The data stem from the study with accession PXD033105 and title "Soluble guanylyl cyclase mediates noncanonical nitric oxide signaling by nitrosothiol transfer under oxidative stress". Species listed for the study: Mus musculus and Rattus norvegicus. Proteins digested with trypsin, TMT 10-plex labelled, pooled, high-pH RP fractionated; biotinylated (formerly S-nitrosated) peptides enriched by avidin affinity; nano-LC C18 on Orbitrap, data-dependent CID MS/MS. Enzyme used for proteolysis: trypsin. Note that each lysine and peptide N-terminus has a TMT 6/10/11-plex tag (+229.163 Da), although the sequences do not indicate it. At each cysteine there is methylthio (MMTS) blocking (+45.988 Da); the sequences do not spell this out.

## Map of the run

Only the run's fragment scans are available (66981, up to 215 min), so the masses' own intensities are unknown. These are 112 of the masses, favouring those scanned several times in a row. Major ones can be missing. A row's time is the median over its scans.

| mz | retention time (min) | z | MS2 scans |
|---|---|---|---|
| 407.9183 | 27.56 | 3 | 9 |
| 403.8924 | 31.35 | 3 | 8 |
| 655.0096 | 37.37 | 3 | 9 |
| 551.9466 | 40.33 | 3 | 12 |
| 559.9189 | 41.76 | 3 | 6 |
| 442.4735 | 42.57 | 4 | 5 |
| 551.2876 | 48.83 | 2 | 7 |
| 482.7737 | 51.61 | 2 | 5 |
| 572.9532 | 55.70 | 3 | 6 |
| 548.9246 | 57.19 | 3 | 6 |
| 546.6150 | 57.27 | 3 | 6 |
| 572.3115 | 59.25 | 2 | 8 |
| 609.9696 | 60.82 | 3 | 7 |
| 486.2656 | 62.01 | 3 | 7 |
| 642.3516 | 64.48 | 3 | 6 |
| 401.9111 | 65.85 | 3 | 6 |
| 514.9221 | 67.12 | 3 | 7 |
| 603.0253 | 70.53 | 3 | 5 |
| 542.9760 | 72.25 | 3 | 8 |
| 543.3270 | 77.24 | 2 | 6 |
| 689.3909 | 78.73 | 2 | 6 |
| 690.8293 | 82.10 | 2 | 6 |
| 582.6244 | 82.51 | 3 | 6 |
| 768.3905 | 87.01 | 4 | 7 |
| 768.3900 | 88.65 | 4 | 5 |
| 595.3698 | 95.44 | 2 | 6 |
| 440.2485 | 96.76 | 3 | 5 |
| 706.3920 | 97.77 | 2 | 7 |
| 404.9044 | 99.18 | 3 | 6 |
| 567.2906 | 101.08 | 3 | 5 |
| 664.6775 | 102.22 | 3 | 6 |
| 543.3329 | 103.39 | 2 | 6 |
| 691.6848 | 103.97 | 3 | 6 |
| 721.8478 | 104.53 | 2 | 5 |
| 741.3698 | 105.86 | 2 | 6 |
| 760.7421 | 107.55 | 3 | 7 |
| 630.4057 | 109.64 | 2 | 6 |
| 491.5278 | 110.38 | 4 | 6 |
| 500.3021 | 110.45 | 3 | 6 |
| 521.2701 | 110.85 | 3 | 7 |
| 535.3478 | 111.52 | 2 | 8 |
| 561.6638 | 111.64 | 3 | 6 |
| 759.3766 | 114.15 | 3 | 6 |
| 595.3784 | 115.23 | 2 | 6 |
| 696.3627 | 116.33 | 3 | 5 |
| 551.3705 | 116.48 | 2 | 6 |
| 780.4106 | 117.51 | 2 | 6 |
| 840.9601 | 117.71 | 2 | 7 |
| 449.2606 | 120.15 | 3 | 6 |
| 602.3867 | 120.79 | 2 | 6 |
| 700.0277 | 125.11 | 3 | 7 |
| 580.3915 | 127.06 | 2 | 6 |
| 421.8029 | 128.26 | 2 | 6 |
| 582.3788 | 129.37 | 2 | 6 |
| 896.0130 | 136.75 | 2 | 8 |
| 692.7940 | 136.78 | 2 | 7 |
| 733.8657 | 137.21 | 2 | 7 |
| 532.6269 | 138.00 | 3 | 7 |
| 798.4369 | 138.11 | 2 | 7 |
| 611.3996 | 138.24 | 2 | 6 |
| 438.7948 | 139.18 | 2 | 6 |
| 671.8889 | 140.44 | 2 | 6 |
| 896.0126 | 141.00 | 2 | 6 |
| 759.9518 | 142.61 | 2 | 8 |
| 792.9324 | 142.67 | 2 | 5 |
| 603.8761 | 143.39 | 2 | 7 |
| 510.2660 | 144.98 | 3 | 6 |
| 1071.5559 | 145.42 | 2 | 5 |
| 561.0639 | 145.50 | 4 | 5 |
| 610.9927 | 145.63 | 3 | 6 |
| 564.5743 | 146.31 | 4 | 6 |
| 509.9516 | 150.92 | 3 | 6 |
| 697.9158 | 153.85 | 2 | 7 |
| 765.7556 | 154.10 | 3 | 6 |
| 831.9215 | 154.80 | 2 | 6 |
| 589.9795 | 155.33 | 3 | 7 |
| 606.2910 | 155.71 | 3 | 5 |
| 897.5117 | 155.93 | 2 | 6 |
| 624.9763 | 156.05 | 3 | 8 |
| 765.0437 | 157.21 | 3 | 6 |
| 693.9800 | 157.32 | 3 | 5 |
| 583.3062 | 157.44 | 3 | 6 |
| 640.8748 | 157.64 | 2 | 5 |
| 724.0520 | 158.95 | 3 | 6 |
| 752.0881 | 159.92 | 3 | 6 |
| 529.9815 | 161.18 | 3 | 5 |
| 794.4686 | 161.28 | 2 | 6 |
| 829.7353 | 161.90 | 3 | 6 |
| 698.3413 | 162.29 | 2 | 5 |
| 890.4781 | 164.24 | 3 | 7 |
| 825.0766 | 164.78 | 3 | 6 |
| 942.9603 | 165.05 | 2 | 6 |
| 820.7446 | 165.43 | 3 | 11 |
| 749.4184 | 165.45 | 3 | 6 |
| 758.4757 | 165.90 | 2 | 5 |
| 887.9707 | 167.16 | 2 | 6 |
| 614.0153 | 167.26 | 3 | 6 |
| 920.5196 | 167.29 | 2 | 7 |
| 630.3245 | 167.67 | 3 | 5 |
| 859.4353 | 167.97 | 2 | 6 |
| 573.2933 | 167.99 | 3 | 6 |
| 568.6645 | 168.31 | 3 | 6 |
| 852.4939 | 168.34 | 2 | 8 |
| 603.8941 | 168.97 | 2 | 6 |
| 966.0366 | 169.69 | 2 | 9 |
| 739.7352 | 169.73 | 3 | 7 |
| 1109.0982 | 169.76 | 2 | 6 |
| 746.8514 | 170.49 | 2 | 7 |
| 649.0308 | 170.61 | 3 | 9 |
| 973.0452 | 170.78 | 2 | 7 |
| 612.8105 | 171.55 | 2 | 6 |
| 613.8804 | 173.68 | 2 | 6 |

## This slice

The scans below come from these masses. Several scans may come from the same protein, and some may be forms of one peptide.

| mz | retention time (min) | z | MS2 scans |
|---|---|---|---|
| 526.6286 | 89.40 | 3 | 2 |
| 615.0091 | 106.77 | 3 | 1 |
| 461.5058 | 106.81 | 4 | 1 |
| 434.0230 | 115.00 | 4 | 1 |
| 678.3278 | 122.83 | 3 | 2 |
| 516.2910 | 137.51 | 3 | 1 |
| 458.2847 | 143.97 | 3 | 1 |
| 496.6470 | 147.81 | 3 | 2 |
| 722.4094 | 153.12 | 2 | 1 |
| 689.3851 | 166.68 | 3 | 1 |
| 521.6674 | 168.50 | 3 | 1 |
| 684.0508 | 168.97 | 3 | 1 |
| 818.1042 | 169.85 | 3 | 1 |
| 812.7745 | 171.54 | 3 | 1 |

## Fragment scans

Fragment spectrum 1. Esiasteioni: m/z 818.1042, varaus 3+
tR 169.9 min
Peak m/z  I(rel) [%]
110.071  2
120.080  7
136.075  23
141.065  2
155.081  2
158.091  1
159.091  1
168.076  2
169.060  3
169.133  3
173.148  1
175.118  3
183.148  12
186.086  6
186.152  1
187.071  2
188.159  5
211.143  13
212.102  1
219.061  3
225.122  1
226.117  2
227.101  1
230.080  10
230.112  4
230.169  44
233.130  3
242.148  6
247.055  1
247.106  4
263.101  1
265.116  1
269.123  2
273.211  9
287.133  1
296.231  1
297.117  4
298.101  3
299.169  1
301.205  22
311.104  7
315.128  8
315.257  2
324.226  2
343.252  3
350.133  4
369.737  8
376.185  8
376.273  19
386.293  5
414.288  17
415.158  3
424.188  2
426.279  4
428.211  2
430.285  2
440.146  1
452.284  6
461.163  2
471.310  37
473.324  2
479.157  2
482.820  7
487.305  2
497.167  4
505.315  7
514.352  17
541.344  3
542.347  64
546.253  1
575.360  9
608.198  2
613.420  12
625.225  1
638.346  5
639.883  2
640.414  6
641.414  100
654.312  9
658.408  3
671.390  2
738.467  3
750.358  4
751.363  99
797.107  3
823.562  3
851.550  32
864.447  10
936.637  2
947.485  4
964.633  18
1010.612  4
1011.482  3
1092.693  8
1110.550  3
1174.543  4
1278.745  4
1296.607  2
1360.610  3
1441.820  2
Matches:
  AIGAVPLIQGEYM[Oxidation]IPCEK	0.99
Annotation:
| m/z | ion |
|---|---|
| 136.075 | imm. Y |
| 158.091 | QG-CO internal |
| 169.060 | GE-H2O internal |
| 183.148 | PL-CO internal |
| 186.086 | QG internal |
| 187.071 | GE internal |
| 211.143 | PL internal |
| 219.061 | PC-CO internal |
| 230.169 | cleaved tag |
| 242.148 | IQ internal |
| 247.055 | PC internal |
| 273.211 | a(1) |
| 297.117 | QGE-H2O internal |
| 299.169 | IQG internal |
| 301.205 | b(1) |
| 311.104 | YM[Oxidation] internal |
| 315.128 | QGE internal |
| 324.226 | PLI internal |
| 350.133 | GEY internal |
| 376.185 | y(4)++ |
| 376.273 | y(1) |
| 386.293 | a(2) |
| 414.288 | b(2) |
| 424.188 | YM[Oxidation]I internal |
| 428.211 | IQGE internal |
| 440.146 | EYM[Oxidation] internal |
| 452.284 | PLIQ internal |
| 471.310 | b(3) |
| 487.305 | y(2)-H2O |
| 497.167 | GEYM[Oxidation] internal |
| 505.315 | y(2) |
| 514.352 | a(4) |
| 542.347 | b(4) |
| 613.420 | a(5) |
| 638.346 | PLIQGE internal |
| 641.414 | b(5) |
| 654.312 | y(3) |
| 738.467 | b(6) |
| 751.363 | y(4) |
| 851.550 | b(7) |
| 864.447 | y(5) |
| 936.637 | a(8) |
| 947.485 | y(6)-CH4SO |
| 964.633 | b(8) |
| 1011.482 | y(6) |
| 1092.693 | b(9) |
| 1110.550 | y(7)-CH4SO |
| 1174.543 | y(7) |
| 1278.745 | b(11) |
| 1296.607 | y(9)-CH4SO |
| 1360.610 | y(9) |
| 1441.820 | b(12) |

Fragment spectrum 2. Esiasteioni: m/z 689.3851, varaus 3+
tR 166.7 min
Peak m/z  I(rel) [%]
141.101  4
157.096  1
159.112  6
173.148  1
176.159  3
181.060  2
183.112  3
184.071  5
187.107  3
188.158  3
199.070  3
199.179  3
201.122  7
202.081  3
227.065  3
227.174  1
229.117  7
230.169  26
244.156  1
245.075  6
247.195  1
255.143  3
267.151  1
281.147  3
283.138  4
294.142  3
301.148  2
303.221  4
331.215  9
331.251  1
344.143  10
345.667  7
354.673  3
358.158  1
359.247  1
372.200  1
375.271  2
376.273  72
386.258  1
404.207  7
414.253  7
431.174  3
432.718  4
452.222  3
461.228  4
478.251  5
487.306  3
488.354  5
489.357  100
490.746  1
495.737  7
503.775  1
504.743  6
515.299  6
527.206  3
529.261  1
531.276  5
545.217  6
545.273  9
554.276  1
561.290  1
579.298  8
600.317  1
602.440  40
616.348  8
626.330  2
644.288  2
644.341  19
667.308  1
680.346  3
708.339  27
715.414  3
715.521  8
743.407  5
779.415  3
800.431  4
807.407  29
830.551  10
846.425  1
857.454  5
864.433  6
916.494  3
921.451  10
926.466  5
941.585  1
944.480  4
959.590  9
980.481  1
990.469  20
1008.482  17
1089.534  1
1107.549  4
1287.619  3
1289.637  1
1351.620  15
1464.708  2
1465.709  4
Matches:
  TM[Oxidation]TEVGGSVEDLILK	0.99
Annotation:
| m/z | ion |
|---|---|
| 157.096 | VG internal |
| 159.112 | SV-CO internal |
| 184.071 | GGS-H2O internal |
| 187.107 | SV internal |
| 199.179 | LI-CO internal |
| 201.122 | EV-CO internal |
| 202.081 | GGS internal |
| 227.065 | ED-H2O internal |
| 227.174 | LI internal |
| 229.117 | EV internal |
| 230.169 | cleaved tag |
| 245.075 | ED internal |
| 301.148 | VGGS internal |
| 303.221 | a(1) |
| 331.215 | b(1) |
| 344.143 | VED internal |
| 358.158 | EDL internal |
| 359.247 | y(1)-NH3 |
| 376.273 | y(1) |
| 414.253 | b(2)-CH4SO |
| 431.174 | SVED internal |
| 478.251 | b(2) |
| 489.357 | y(2) |
| 515.299 | b(3)-CH4SO |
| 561.290 | b(3)-H2O |
| 579.298 | b(3) |
| 602.440 | y(3) |
| 644.341 | b(4)-CH4SO |
| 680.346 | a(4) |
| 708.339 | b(4) |
| 715.521 | y(4) |
| 743.407 | b(5)-CH4SO |
| 779.415 | a(5) |
| 800.431 | b(6)-CH4SO |
| 807.407 | b(5) |
| 830.551 | y(5) |
| 846.425 | b(6)-H2O |
| 857.454 | b(7)-CH4SO |
| 864.433 | b(6) |
| 921.451 | b(7) |
| 941.585 | y(6)-H2O |
| 944.480 | b(8)-CH4SO |
| 959.590 | y(6) |
| 980.481 | a(8) |
| 990.469 | b(8)-H2O |
| 1008.482 | b(8) |
| 1089.534 | b(9)-H2O |
| 1107.549 | b(9) |
| 1287.619 | b(11)-CH4SO |
| 1351.620 | b(11) |
| 1464.708 | b(12) |

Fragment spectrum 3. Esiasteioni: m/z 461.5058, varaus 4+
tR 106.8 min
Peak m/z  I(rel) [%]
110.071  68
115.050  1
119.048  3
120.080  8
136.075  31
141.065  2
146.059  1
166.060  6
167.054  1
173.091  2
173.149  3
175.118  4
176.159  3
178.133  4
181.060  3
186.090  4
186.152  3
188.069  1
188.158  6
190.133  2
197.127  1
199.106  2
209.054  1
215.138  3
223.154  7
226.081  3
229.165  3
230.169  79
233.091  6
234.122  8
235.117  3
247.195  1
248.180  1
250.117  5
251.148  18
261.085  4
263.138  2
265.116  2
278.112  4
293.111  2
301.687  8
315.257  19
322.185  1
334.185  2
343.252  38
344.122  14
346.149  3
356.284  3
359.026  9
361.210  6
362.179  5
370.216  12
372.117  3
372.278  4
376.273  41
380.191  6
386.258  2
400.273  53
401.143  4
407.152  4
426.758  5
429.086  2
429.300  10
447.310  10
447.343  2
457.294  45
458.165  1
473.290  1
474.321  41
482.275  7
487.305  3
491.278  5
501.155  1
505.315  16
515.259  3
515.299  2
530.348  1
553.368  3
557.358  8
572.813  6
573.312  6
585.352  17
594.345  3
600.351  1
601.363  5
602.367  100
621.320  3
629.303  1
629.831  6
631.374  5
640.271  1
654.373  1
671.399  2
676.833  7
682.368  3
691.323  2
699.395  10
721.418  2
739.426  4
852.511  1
Matches:
  LGGQNYELHPEK	0.99
Annotation:
| m/z | ion |
|---|---|
| 110.071 | imm. H |
| 115.050 | GG internal |
| 136.075 | imm. Y |
| 223.154 | LH-CO internal |
| 230.169 | cleaved tag |
| 235.117 | HP internal |
| 250.117 | NY-CO internal |
| 251.148 | LH internal |
| 265.116 | YE-CO internal |
| 278.112 | NY internal |
| 293.111 | YE internal |
| 301.687 | y(3)++ |
| 315.257 | a(1) |
| 343.252 | b(1) |
| 361.210 | y(4)-H2O++ |
| 362.179 | ELH-H2O internal |
| 370.216 | y(4)++ |
| 372.278 | a(2) |
| 376.273 | y(1) |
| 380.191 | ELH internal |
| 400.273 | b(2) |
| 407.152 | NYE internal |
| 426.758 | y(5)++ |
| 429.300 | a(3) |
| 457.294 | b(3) |
| 482.275 | y(6)-H2O++ |
| 487.305 | y(2)-H2O |
| 491.278 | y(6)++ |
| 505.315 | y(2) |
| 557.358 | a(4) |
| 572.813 | y(7)++ |
| 573.312 | y(7)++ isotope |
| 585.352 | b(4) |
| 602.367 | y(3) |
| 621.320 | b(9)++ |
| 629.831 | y(8)++ |
| 671.399 | a(5) |
| 682.368 | b(5)-NH3 |
| 699.395 | b(5) |
| 721.418 | y(4)-H2O |
| 739.426 | y(4) |
| 852.511 | y(5) |

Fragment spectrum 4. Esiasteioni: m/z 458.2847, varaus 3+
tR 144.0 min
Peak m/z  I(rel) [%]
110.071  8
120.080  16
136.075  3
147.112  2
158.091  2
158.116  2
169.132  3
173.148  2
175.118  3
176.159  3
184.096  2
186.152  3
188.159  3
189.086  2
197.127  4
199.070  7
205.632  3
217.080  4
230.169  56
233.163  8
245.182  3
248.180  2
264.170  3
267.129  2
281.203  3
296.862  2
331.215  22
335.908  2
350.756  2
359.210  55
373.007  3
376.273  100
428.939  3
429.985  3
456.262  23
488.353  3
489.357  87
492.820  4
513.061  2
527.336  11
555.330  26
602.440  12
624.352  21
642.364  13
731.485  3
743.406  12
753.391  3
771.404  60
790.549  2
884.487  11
Matches:
  EPVSELLK	0.99
Annotation:
| m/z | ion |
|---|---|
| 169.132 | PV-CO internal |
| 189.086 | SE-CO internal |
| 197.127 | PV internal |
| 199.070 | SE-H2O internal |
| 217.080 | SE internal |
| 230.169 | cleaved tag |
| 245.182 | y(2)++ |
| 331.215 | a(1) |
| 359.210 | b(1) |
| 376.273 | y(1) |
| 456.262 | b(2) |
| 489.357 | y(2) |
| 527.336 | a(3) |
| 555.330 | b(3) |
| 602.440 | y(3) |
| 624.352 | b(4)-H2O |
| 642.364 | b(4) |
| 731.485 | y(4) |
| 743.406 | a(5) |
| 753.391 | b(5)-H2O |
| 771.404 | b(5) |
| 884.487 | b(6) |

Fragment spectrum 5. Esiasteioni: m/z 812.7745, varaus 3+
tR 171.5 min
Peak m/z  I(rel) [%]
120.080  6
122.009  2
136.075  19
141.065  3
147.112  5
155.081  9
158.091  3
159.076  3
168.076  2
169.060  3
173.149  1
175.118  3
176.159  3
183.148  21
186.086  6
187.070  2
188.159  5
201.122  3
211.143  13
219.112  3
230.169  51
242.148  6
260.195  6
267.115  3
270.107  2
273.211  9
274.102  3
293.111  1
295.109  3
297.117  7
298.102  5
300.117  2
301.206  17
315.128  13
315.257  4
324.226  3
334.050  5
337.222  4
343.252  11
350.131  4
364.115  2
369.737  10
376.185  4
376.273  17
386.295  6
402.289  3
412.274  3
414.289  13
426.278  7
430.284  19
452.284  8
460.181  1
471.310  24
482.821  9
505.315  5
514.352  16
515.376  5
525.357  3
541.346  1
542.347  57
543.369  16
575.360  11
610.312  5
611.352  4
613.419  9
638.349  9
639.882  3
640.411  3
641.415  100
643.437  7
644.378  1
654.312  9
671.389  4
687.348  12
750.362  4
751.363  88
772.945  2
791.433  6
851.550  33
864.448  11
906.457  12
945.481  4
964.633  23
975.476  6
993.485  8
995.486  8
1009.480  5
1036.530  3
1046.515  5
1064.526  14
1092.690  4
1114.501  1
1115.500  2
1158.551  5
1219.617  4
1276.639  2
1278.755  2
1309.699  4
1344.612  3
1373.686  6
Compared with scan 1, this peptide measures about 15.99 Da lighter. Shared peaks include scan 1's b(9), b(11), y(1), y(2), y(3), y(4), y(4)++ and y(5). Shifted by that mass: scan 1's y(6) to 995.486, y(7) to 1158.551, y(9) to 1344.612.
Matches:
  AIGAVPLIQGEYMIPCEK	0.99
Annotation:
| m/z | ion |
|---|---|
| 136.075 | imm. Y |
| 158.091 | QG-CO internal |
| 159.076 | GE-CO internal |
| 169.060 | GE-H2O internal |
| 183.148 | PL-CO internal |
| 186.086 | QG internal |
| 187.070 | GE internal |
| 211.143 | PL internal |
| 230.169 | cleaved tag |
| 242.148 | IQ internal |
| 267.115 | YM-CO internal |
| 273.211 | a(1) |
| 293.111 | EY internal |
| 295.109 | YM internal |
| 297.117 | QGE-H2O internal |
| 301.206 | b(1) |
| 315.128 | QGE internal |
| 324.226 | PLI internal |
| 350.131 | GEY internal |
| 376.185 | y(4)++ |
| 376.273 | y(1) |
| 386.295 | a(2) |
| 414.289 | b(2) |
| 452.284 | PLIQ internal |
| 471.310 | b(3) |
| 505.315 | y(2) |
| 514.352 | a(4) |
| 542.347 | b(4) |
| 613.419 | a(5) |
| 638.349 | PLIQGE internal |
| 641.415 | b(5) |
| 654.312 | y(3) |
| 751.363 | y(4) |
| 851.550 | b(7) |
| 864.448 | y(5) |
| 964.633 | b(8) |
| 995.486 | y(6) |
| 1092.690 | b(9) |
| 1158.551 | y(7) |
| 1278.755 | b(11) |
| 1344.612 | y(9) |

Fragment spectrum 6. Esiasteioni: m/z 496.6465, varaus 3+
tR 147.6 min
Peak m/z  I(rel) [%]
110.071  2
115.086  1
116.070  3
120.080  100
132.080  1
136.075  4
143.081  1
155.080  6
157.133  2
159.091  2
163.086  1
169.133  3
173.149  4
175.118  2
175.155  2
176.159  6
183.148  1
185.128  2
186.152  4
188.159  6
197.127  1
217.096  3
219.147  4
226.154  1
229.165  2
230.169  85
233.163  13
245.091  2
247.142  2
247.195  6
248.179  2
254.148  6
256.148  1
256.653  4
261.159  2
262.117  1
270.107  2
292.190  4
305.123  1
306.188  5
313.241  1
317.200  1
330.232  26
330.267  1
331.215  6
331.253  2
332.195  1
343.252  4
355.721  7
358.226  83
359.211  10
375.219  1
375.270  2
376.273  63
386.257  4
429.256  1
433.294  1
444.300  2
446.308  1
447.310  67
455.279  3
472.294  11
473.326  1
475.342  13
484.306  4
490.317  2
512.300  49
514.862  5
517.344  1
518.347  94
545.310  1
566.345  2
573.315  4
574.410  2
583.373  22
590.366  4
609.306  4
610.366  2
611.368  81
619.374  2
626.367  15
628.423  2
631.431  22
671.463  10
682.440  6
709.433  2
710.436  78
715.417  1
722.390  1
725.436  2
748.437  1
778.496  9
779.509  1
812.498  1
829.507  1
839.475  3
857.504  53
Matches:
  QPGVVFIAAK	0.99
Annotation:
| m/z | ion |
|---|---|
| 115.086 | AA-CO internal |
| 120.080 | imm. F |
| 143.081 | AA internal |
| 155.080 | PG internal |
| 157.133 | IA-CO internal |
| 185.128 | IA internal |
| 219.147 | VF-CO internal |
| 230.169 | cleaved tag |
| 233.163 | FI-CO internal |
| 247.142 | VF internal |
| 254.148 | PGV internal |
| 261.159 | FI internal |
| 330.232 | a(1) |
| 332.195 | FIA internal |
| 358.226 | b(1) |
| 376.273 | y(1) |
| 447.310 | y(2) |
| 455.279 | b(2) |
| 484.306 | a(3) |
| 512.300 | b(3) |
| 518.347 | y(3) |
| 583.373 | a(4) |
| 611.368 | b(4) |
| 631.431 | y(4) |
| 682.440 | a(5) |
| 710.436 | b(5) |
| 778.496 | y(5) |
| 829.507 | a(6) |
| 857.504 | b(6) |

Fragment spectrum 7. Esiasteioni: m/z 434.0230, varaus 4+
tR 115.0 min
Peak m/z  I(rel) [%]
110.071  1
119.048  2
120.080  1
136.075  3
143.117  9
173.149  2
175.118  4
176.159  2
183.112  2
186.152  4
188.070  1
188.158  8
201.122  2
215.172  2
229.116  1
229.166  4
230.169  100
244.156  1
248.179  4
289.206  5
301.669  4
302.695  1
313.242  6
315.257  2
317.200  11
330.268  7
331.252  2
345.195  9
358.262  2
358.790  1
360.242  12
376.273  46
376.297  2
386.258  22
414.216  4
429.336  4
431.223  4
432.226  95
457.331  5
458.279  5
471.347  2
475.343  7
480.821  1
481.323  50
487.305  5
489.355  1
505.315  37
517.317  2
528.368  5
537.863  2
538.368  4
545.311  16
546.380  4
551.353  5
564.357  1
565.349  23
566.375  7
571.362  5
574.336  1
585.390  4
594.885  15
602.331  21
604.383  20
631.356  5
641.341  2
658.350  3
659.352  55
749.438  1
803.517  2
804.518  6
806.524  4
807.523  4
Matches:
  SDLGGIKVEK	0.99
Annotation:
| m/z | ion |
|---|---|
| 201.122 | DL-CO internal |
| 229.116 | DL internal |
| 230.169 | cleaved tag |
| 244.156 | y(2)-H2O++ |
| 289.206 | a(1) |
| 302.695 | y(3)++ |
| 317.200 | b(1) |
| 358.262 | y(1)-H2O |
| 376.273 | y(1) |
| 414.216 | b(2)-H2O |
| 429.336 | KV-CO internal |
| 432.226 | b(2) |
| 457.331 | KV internal |
| 471.347 | IK internal |
| 481.323 | y(4)++ |
| 487.305 | y(2)-H2O |
| 505.315 | y(2) |
| 517.317 | a(3) |
| 528.368 | GIK internal |
| 537.863 | y(5)++ |
| 545.311 | b(3) |
| 565.349 | b(7)++ |
| 566.375 | y(6)++ |
| 574.336 | a(4) |
| 585.390 | GGIK internal |
| 594.885 | y(7)++ |
| 602.331 | b(4) |
| 604.383 | y(3) |
| 631.356 | a(5) |
| 641.341 | b(5)-H2O |
| 659.352 | b(5) |

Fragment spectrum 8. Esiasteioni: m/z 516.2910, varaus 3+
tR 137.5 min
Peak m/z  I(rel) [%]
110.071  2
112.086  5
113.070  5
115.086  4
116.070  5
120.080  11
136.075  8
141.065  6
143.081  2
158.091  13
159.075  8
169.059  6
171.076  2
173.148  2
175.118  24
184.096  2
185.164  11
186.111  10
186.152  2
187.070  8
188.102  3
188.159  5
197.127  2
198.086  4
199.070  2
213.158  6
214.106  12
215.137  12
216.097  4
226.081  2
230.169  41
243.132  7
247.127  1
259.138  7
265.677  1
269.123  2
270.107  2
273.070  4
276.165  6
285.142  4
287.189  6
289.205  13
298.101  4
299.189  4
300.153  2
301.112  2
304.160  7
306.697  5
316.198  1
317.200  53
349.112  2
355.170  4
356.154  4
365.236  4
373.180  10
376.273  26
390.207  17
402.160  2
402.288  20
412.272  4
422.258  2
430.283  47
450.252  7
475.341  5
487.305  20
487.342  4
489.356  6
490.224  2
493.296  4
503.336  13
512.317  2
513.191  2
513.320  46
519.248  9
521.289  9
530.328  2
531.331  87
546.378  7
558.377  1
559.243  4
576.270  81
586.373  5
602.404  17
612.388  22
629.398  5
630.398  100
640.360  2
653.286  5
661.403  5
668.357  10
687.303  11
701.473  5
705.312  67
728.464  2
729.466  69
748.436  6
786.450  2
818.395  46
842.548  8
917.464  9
Matches:
  SITVVLEGENTR	0.99
Annotation:
| m/z | ion |
|---|---|
| 112.086 | imm. R-NH3 |
| 158.091 | y(1)-NH3 |
| 159.075 | EG-CO internal |
| 169.059 | EG-H2O internal |
| 175.118 | y(1) |
| 185.164 | VL-CO internal |
| 187.070 | EG internal |
| 188.102 | NT-CO internal |
| 197.127 | IT-H2O internal |
| 198.086 | NT-H2O internal |
| 213.158 | VL internal |
| 215.137 | IT internal |
| 216.097 | NT internal |
| 230.169 | cleaved tag |
| 243.132 | LE internal |
| 259.138 | y(2)-NH3 |
| 276.165 | y(2) |
| 289.205 | a(1) |
| 300.153 | LEG internal |
| 301.112 | GEN internal |
| 317.200 | b(1) |
| 373.180 | y(3)-NH3 |
| 390.207 | y(3) |
| 402.160 | GENT internal |
| 402.288 | a(2) |
| 412.272 | b(2)-H2O |
| 430.283 | b(2) |
| 503.336 | a(3) |
| 513.320 | b(3)-H2O |
| 519.248 | y(4) |
| 531.331 | b(3) |
| 559.243 | y(5)-NH3 |
| 576.270 | y(5) |
| 602.404 | a(4) |
| 612.388 | b(4)-H2O |
| 630.398 | b(4) |
| 687.303 | y(6)-H2O |
| 701.473 | a(5) |
| 705.312 | y(6) |
| 729.466 | b(5) |
| 818.395 | y(7) |
| 842.548 | b(6) |
| 917.464 | y(8) |

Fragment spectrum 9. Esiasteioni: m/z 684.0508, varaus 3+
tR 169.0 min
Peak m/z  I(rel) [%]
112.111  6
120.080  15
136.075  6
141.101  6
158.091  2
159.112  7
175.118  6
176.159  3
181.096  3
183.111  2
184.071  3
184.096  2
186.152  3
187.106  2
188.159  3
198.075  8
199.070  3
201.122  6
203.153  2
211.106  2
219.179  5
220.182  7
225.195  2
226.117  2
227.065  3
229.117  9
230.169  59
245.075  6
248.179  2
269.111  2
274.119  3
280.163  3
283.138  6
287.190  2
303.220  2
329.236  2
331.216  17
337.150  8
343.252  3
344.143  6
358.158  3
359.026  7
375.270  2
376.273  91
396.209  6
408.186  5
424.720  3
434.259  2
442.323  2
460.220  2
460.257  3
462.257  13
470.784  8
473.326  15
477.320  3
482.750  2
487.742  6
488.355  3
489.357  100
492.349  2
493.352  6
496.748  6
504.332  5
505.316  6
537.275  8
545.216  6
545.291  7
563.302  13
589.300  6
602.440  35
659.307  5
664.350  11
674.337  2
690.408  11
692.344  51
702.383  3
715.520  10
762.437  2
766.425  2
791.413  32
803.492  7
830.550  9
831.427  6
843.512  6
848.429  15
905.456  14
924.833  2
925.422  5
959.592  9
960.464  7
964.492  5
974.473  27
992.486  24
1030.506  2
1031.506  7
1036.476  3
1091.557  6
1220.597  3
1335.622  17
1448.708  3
Against scan 2, the neutral mass is about 16.00 Da lighter. Shared peaks include scan 2's b(1), y(1), y(2), y(3), y(4), y(5) and y(6). Moved by the same mass: that scan's b(2) to 462.257, b(3) to 563.302, b(4) to 692.344, b(5) to 791.413, b(6) to 848.429.
Matches:
  TMTEVGGSVEDLILK	0.99
Annotation:
| m/z | ion |
|---|---|
| 159.112 | SV-CO internal |
| 187.106 | SV internal |
| 201.122 | EV-CO internal |
| 211.106 | EV-H2O internal |
| 227.065 | ED-H2O internal |
| 229.117 | EV internal |
| 230.169 | cleaved tag |
| 245.075 | ED internal |
| 303.220 | a(1) |
| 331.216 | b(1) |
| 344.143 | VED internal |
| 358.158 | EDL internal |
| 376.273 | y(1) |
| 434.259 | a(2) |
| 462.257 | b(2) |
| 489.357 | y(2) |
| 545.291 | b(3)-H2O |
| 563.302 | b(3) |
| 602.440 | y(3) |
| 664.350 | a(4) |
| 674.337 | b(4)-H2O |
| 692.344 | b(4) |
| 715.520 | y(4) |
| 791.413 | b(5) |
| 830.550 | y(5) |
| 848.429 | b(6) |
| 905.456 | b(7) |
| 959.592 | y(6) |
| 964.492 | a(8) |
| 974.473 | b(8)-H2O |
| 992.486 | b(8) |
| 1091.557 | b(9) |
| 1220.597 | b(10) |
| 1335.622 | b(11) |
| 1448.708 | b(12) |

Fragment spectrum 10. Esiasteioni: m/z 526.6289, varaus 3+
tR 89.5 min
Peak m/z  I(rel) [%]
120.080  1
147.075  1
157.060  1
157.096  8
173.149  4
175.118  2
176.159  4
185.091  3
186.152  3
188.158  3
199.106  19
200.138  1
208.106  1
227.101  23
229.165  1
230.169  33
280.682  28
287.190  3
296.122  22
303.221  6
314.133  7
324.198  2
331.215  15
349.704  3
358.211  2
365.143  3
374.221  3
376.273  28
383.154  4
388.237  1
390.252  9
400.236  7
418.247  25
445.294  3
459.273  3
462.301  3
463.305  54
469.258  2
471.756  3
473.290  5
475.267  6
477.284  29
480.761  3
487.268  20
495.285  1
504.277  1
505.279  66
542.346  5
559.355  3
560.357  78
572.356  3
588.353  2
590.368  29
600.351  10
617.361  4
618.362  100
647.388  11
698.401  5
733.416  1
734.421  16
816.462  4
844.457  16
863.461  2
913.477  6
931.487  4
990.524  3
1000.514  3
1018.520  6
Matches:
  TSSLPESSPSK	0.99
Annotation:
| m/z | ion |
|---|---|
| 157.096 | SP-CO internal |
| 185.091 | SP internal |
| 199.106 | PE-CO internal |
| 227.101 | PE internal |
| 230.169 | cleaved tag |
| 280.682 | y(3)++ |
| 296.122 | PES-H2O internal |
| 303.221 | a(1) |
| 314.133 | PES internal |
| 324.198 | y(4)++ |
| 331.215 | b(1) |
| 376.273 | y(1) |
| 390.252 | a(2) |
| 400.236 | b(2)-H2O |
| 418.247 | b(2) |
| 445.294 | y(2)-H2O |
| 463.305 | y(2) |
| 471.756 | y(7)-H2O++ |
| 477.284 | a(3) |
| 480.761 | y(7)++ |
| 487.268 | b(3)-H2O |
| 505.279 | b(3) |
| 542.346 | y(3)-H2O |
| 560.357 | y(3) |
| 590.368 | a(4) |
| 600.351 | b(4)-H2O |
| 618.362 | b(4) |
| 647.388 | y(4) |
| 734.421 | y(5) |
| 816.462 | a(6) |
| 844.457 | b(6) |
| 863.461 | y(6) |
| 913.477 | b(7)-H2O |
| 931.487 | b(7) |
| 990.524 | a(8) |
| 1000.514 | b(8)-H2O |
| 1018.520 | b(8) |

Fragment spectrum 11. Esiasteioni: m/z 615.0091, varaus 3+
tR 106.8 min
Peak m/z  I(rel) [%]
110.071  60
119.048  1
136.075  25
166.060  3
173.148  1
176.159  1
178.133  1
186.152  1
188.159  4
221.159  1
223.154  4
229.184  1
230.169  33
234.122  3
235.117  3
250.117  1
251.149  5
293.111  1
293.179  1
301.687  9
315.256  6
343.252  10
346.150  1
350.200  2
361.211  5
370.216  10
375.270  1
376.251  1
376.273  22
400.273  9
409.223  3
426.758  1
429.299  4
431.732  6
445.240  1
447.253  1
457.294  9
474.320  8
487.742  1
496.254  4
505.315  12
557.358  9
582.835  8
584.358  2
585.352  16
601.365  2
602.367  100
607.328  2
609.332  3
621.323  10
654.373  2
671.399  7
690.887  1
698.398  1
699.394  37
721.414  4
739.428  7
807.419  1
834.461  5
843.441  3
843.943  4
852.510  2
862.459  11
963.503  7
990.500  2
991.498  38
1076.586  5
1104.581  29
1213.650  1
Same neutral mass as scan 3, in a different charge state and at about the same time. Shared peaks include scan 3's y(1), y(2), y(3), y(3)++, y(4), y(4)++, y(5) and y(5)++.
Matches:
  LGGQNYELHPEK	0.90
Annotation:
| m/z | ion |
|---|---|
| 110.071 | imm. H |
| 136.075 | imm. Y |
| 223.154 | LH-CO internal |
| 230.169 | cleaved tag |
| 235.117 | HP internal |
| 251.149 | LH internal |
| 293.111 | YE internal |
| 301.687 | y(3)++ |
| 315.256 | a(1) |
| 343.252 | b(1) |
| 361.211 | y(4)-H2O++ |
| 370.216 | y(4)++ |
| 376.273 | y(1) |
| 400.273 | b(2) |
| 426.758 | y(5)++ |
| 429.299 | a(3) |
| 457.294 | b(3) |
| 505.315 | y(2) |
| 557.358 | a(4) |
| 584.358 | y(3)-H2O |
| 585.352 | b(4) |
| 602.367 | y(3) |
| 609.332 | precursor-NH3+++ |
| 621.323 | b(9)++ |
| 671.399 | a(5) |
| 699.394 | b(5) |
| 721.414 | y(4)-H2O |
| 739.428 | y(4) |
| 834.461 | a(6) |
| 852.510 | y(5) |
| 862.459 | b(6) |
| 963.503 | a(7) |
| 991.498 | b(7) |
| 1076.586 | a(8) |
| 1104.581 | b(8) |

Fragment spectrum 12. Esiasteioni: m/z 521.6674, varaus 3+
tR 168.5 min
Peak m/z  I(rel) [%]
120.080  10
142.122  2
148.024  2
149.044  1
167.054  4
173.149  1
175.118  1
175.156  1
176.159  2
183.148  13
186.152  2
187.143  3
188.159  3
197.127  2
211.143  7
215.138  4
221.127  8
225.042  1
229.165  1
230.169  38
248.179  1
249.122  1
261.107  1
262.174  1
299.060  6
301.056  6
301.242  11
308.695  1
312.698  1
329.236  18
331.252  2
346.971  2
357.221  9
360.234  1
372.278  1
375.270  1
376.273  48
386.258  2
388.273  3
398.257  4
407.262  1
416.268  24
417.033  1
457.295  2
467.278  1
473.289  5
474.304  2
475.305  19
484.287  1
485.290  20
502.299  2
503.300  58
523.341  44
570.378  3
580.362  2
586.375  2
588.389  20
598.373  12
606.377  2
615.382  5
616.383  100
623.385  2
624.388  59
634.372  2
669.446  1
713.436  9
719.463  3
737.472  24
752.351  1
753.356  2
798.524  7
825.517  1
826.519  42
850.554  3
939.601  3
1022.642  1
Matches:
  VSSLPIITFK	0.99
Annotation:
| m/z | ion |
|---|---|
| 120.080 | imm. F |
| 183.148 | LP-CO internal |
| 187.143 | IT-CO internal |
| 197.127 | IT-H2O internal |
| 211.143 | LP internal |
| 215.138 | IT internal |
| 221.127 | TF-CO internal |
| 230.169 | cleaved tag |
| 249.122 | TF internal |
| 262.174 | y(2)++ |
| 301.242 | a(1) |
| 312.698 | y(3)++ |
| 329.236 | b(1) |
| 360.234 | y(4)-H2O++ |
| 376.273 | y(1) |
| 388.273 | a(2) |
| 398.257 | b(2)-H2O |
| 416.268 | b(2) |
| 474.304 | y(6)++ |
| 475.305 | a(3) |
| 485.290 | b(3)-H2O |
| 503.300 | b(3) |
| 523.341 | y(2) |
| 588.389 | a(4) |
| 598.373 | b(4)-H2O |
| 606.377 | y(3)-H2O |
| 616.383 | b(4) |
| 624.388 | y(3) |
| 713.436 | b(5) |
| 719.463 | y(4)-H2O |
| 737.472 | y(4) |
| 798.524 | a(6) |
| 826.519 | b(6) |
| 850.554 | y(5) |
| 939.601 | b(7) |
| 1022.642 | b(8)-H2O |

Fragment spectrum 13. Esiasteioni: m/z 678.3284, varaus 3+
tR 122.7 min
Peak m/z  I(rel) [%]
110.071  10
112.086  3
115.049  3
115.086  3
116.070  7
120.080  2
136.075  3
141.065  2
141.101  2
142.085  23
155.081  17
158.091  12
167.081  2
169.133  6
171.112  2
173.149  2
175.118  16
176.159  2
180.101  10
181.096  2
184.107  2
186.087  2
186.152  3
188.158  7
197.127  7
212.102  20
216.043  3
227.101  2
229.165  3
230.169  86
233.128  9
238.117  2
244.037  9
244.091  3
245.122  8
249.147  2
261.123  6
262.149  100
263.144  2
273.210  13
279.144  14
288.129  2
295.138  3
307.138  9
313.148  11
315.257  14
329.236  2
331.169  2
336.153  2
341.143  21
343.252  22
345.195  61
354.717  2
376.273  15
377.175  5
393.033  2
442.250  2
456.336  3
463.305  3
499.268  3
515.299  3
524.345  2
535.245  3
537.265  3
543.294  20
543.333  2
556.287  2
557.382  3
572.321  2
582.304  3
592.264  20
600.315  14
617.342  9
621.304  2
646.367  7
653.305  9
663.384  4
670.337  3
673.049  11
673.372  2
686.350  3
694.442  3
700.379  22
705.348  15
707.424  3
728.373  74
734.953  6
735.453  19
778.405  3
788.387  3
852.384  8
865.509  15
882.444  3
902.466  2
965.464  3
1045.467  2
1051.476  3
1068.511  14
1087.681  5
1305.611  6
Matches:
  DPTGQPGGELM[Oxidation]LGGTDSR	0.99
Annotation:
| m/z | ion |
|---|---|
| 112.086 | imm. R-NH3 |
| 115.049 | GG internal |
| 155.081 | PG internal |
| 158.091 | y(1)-NH3 |
| 171.112 | LG internal |
| 175.118 | y(1) |
| 186.087 | GQ internal |
| 212.102 | PGG internal |
| 230.169 | cleaved tag |
| 244.091 | GGE internal |
| 245.122 | y(2)-NH3 |
| 261.123 | LM[Oxidation] internal |
| 262.149 | y(2) |
| 341.143 | PGGE internal |
| 345.195 | b(1) |
| 377.175 | y(3) |
| 442.250 | b(2) |
| 515.299 | a(3) |
| 535.245 | y(5) |
| 543.294 | b(3) |
| 572.321 | a(4) |
| 582.304 | b(4)-H2O |
| 592.264 | y(6) |
| 600.315 | b(4) |
| 621.304 | y(13)-CH4SO++ |
| 653.305 | y(13)++ |
| 700.379 | a(5) |
| 705.348 | y(7) |
| 728.373 | b(5) |
| 788.387 | y(8)-CH4SO |
| 852.384 | y(8) |
| 882.444 | b(7) |
| 965.464 | y(9) |
| 1051.476 | b(9)-NH3 |
| 1068.511 | b(9) |
| 1305.611 | y(13) |

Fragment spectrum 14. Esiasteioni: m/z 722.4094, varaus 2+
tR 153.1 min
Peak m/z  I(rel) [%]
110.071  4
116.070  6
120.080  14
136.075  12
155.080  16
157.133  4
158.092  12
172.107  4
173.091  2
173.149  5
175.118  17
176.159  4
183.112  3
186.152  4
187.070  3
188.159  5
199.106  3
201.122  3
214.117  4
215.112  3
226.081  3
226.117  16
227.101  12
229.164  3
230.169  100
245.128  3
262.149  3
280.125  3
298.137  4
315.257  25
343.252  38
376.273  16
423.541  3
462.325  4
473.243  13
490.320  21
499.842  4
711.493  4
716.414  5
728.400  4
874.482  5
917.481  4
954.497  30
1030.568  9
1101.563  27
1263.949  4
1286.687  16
Matches:
  LFPEASPGALGR	0.90
Annotation:
| m/z | ion |
|---|---|
| 120.080 | imm. F |
| 155.080 | PG internal |
| 158.092 | y(1)-NH3 |
| 175.118 | y(1) |
| 199.106 | PE-CO internal |
| 215.112 | y(2)-NH3 |
| 226.117 | PGA internal |
| 227.101 | PE internal |
| 230.169 | cleaved tag |
| 245.128 | FP internal |
| 298.137 | PEA internal |
| 315.257 | a(1) |
| 343.252 | b(1) |
| 462.325 | a(2) |
| 490.320 | b(2) |
| 716.414 | b(4) |
| 728.400 | y(8) |
| 874.482 | b(6) |
| 954.497 | y(10) |
| 1101.563 | y(11) |

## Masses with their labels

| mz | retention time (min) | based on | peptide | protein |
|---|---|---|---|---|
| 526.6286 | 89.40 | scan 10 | TSSLPESSPSK | Lima1 |
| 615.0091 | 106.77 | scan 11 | LGGQNYELHPEK | Ctsd |
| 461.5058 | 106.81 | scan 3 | LGGQNYELHPEK | Ctsd |
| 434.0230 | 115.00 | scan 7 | SDLGGIKVEK | Ctsd |
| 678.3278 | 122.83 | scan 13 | DPTGQPGGELM[Oxidation]LGGTDSR | Ctsd |
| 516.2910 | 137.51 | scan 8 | SITVVLEGENTR | Mcm7 |
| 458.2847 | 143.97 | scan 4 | EPVSELLK | Ctsd |
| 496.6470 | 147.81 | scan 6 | QPGVVFIAAK | Ctsd |
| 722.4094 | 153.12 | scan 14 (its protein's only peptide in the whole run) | LFPEASPGALGR | Svep1 (rests on one peptide) |
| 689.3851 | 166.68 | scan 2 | TM[Oxidation]TEVGGSVEDLILK | Ctsd |
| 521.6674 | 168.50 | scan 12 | VSSLPIITFK | Ctsd |
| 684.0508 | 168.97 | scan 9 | TMTEVGGSVEDLILK | Ctsd |
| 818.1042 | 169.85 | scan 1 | AIGAVPLIQGEYM[Oxidation]IPCEK | Ctsd |
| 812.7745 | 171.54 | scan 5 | AIGAVPLIQGEYMIPCEK | Ctsd |

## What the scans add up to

- Scans 1, 2, 3, 4, 5, 6, 7, 9, 11, 12 and 13: 8 peptides of Cathepsin D (Ctsd, P24268, Rattus norvegicus). These scans cover residues 35-49, 65-72, 162-171, 180-189, 231-248 and 309-348 of its 407 residues.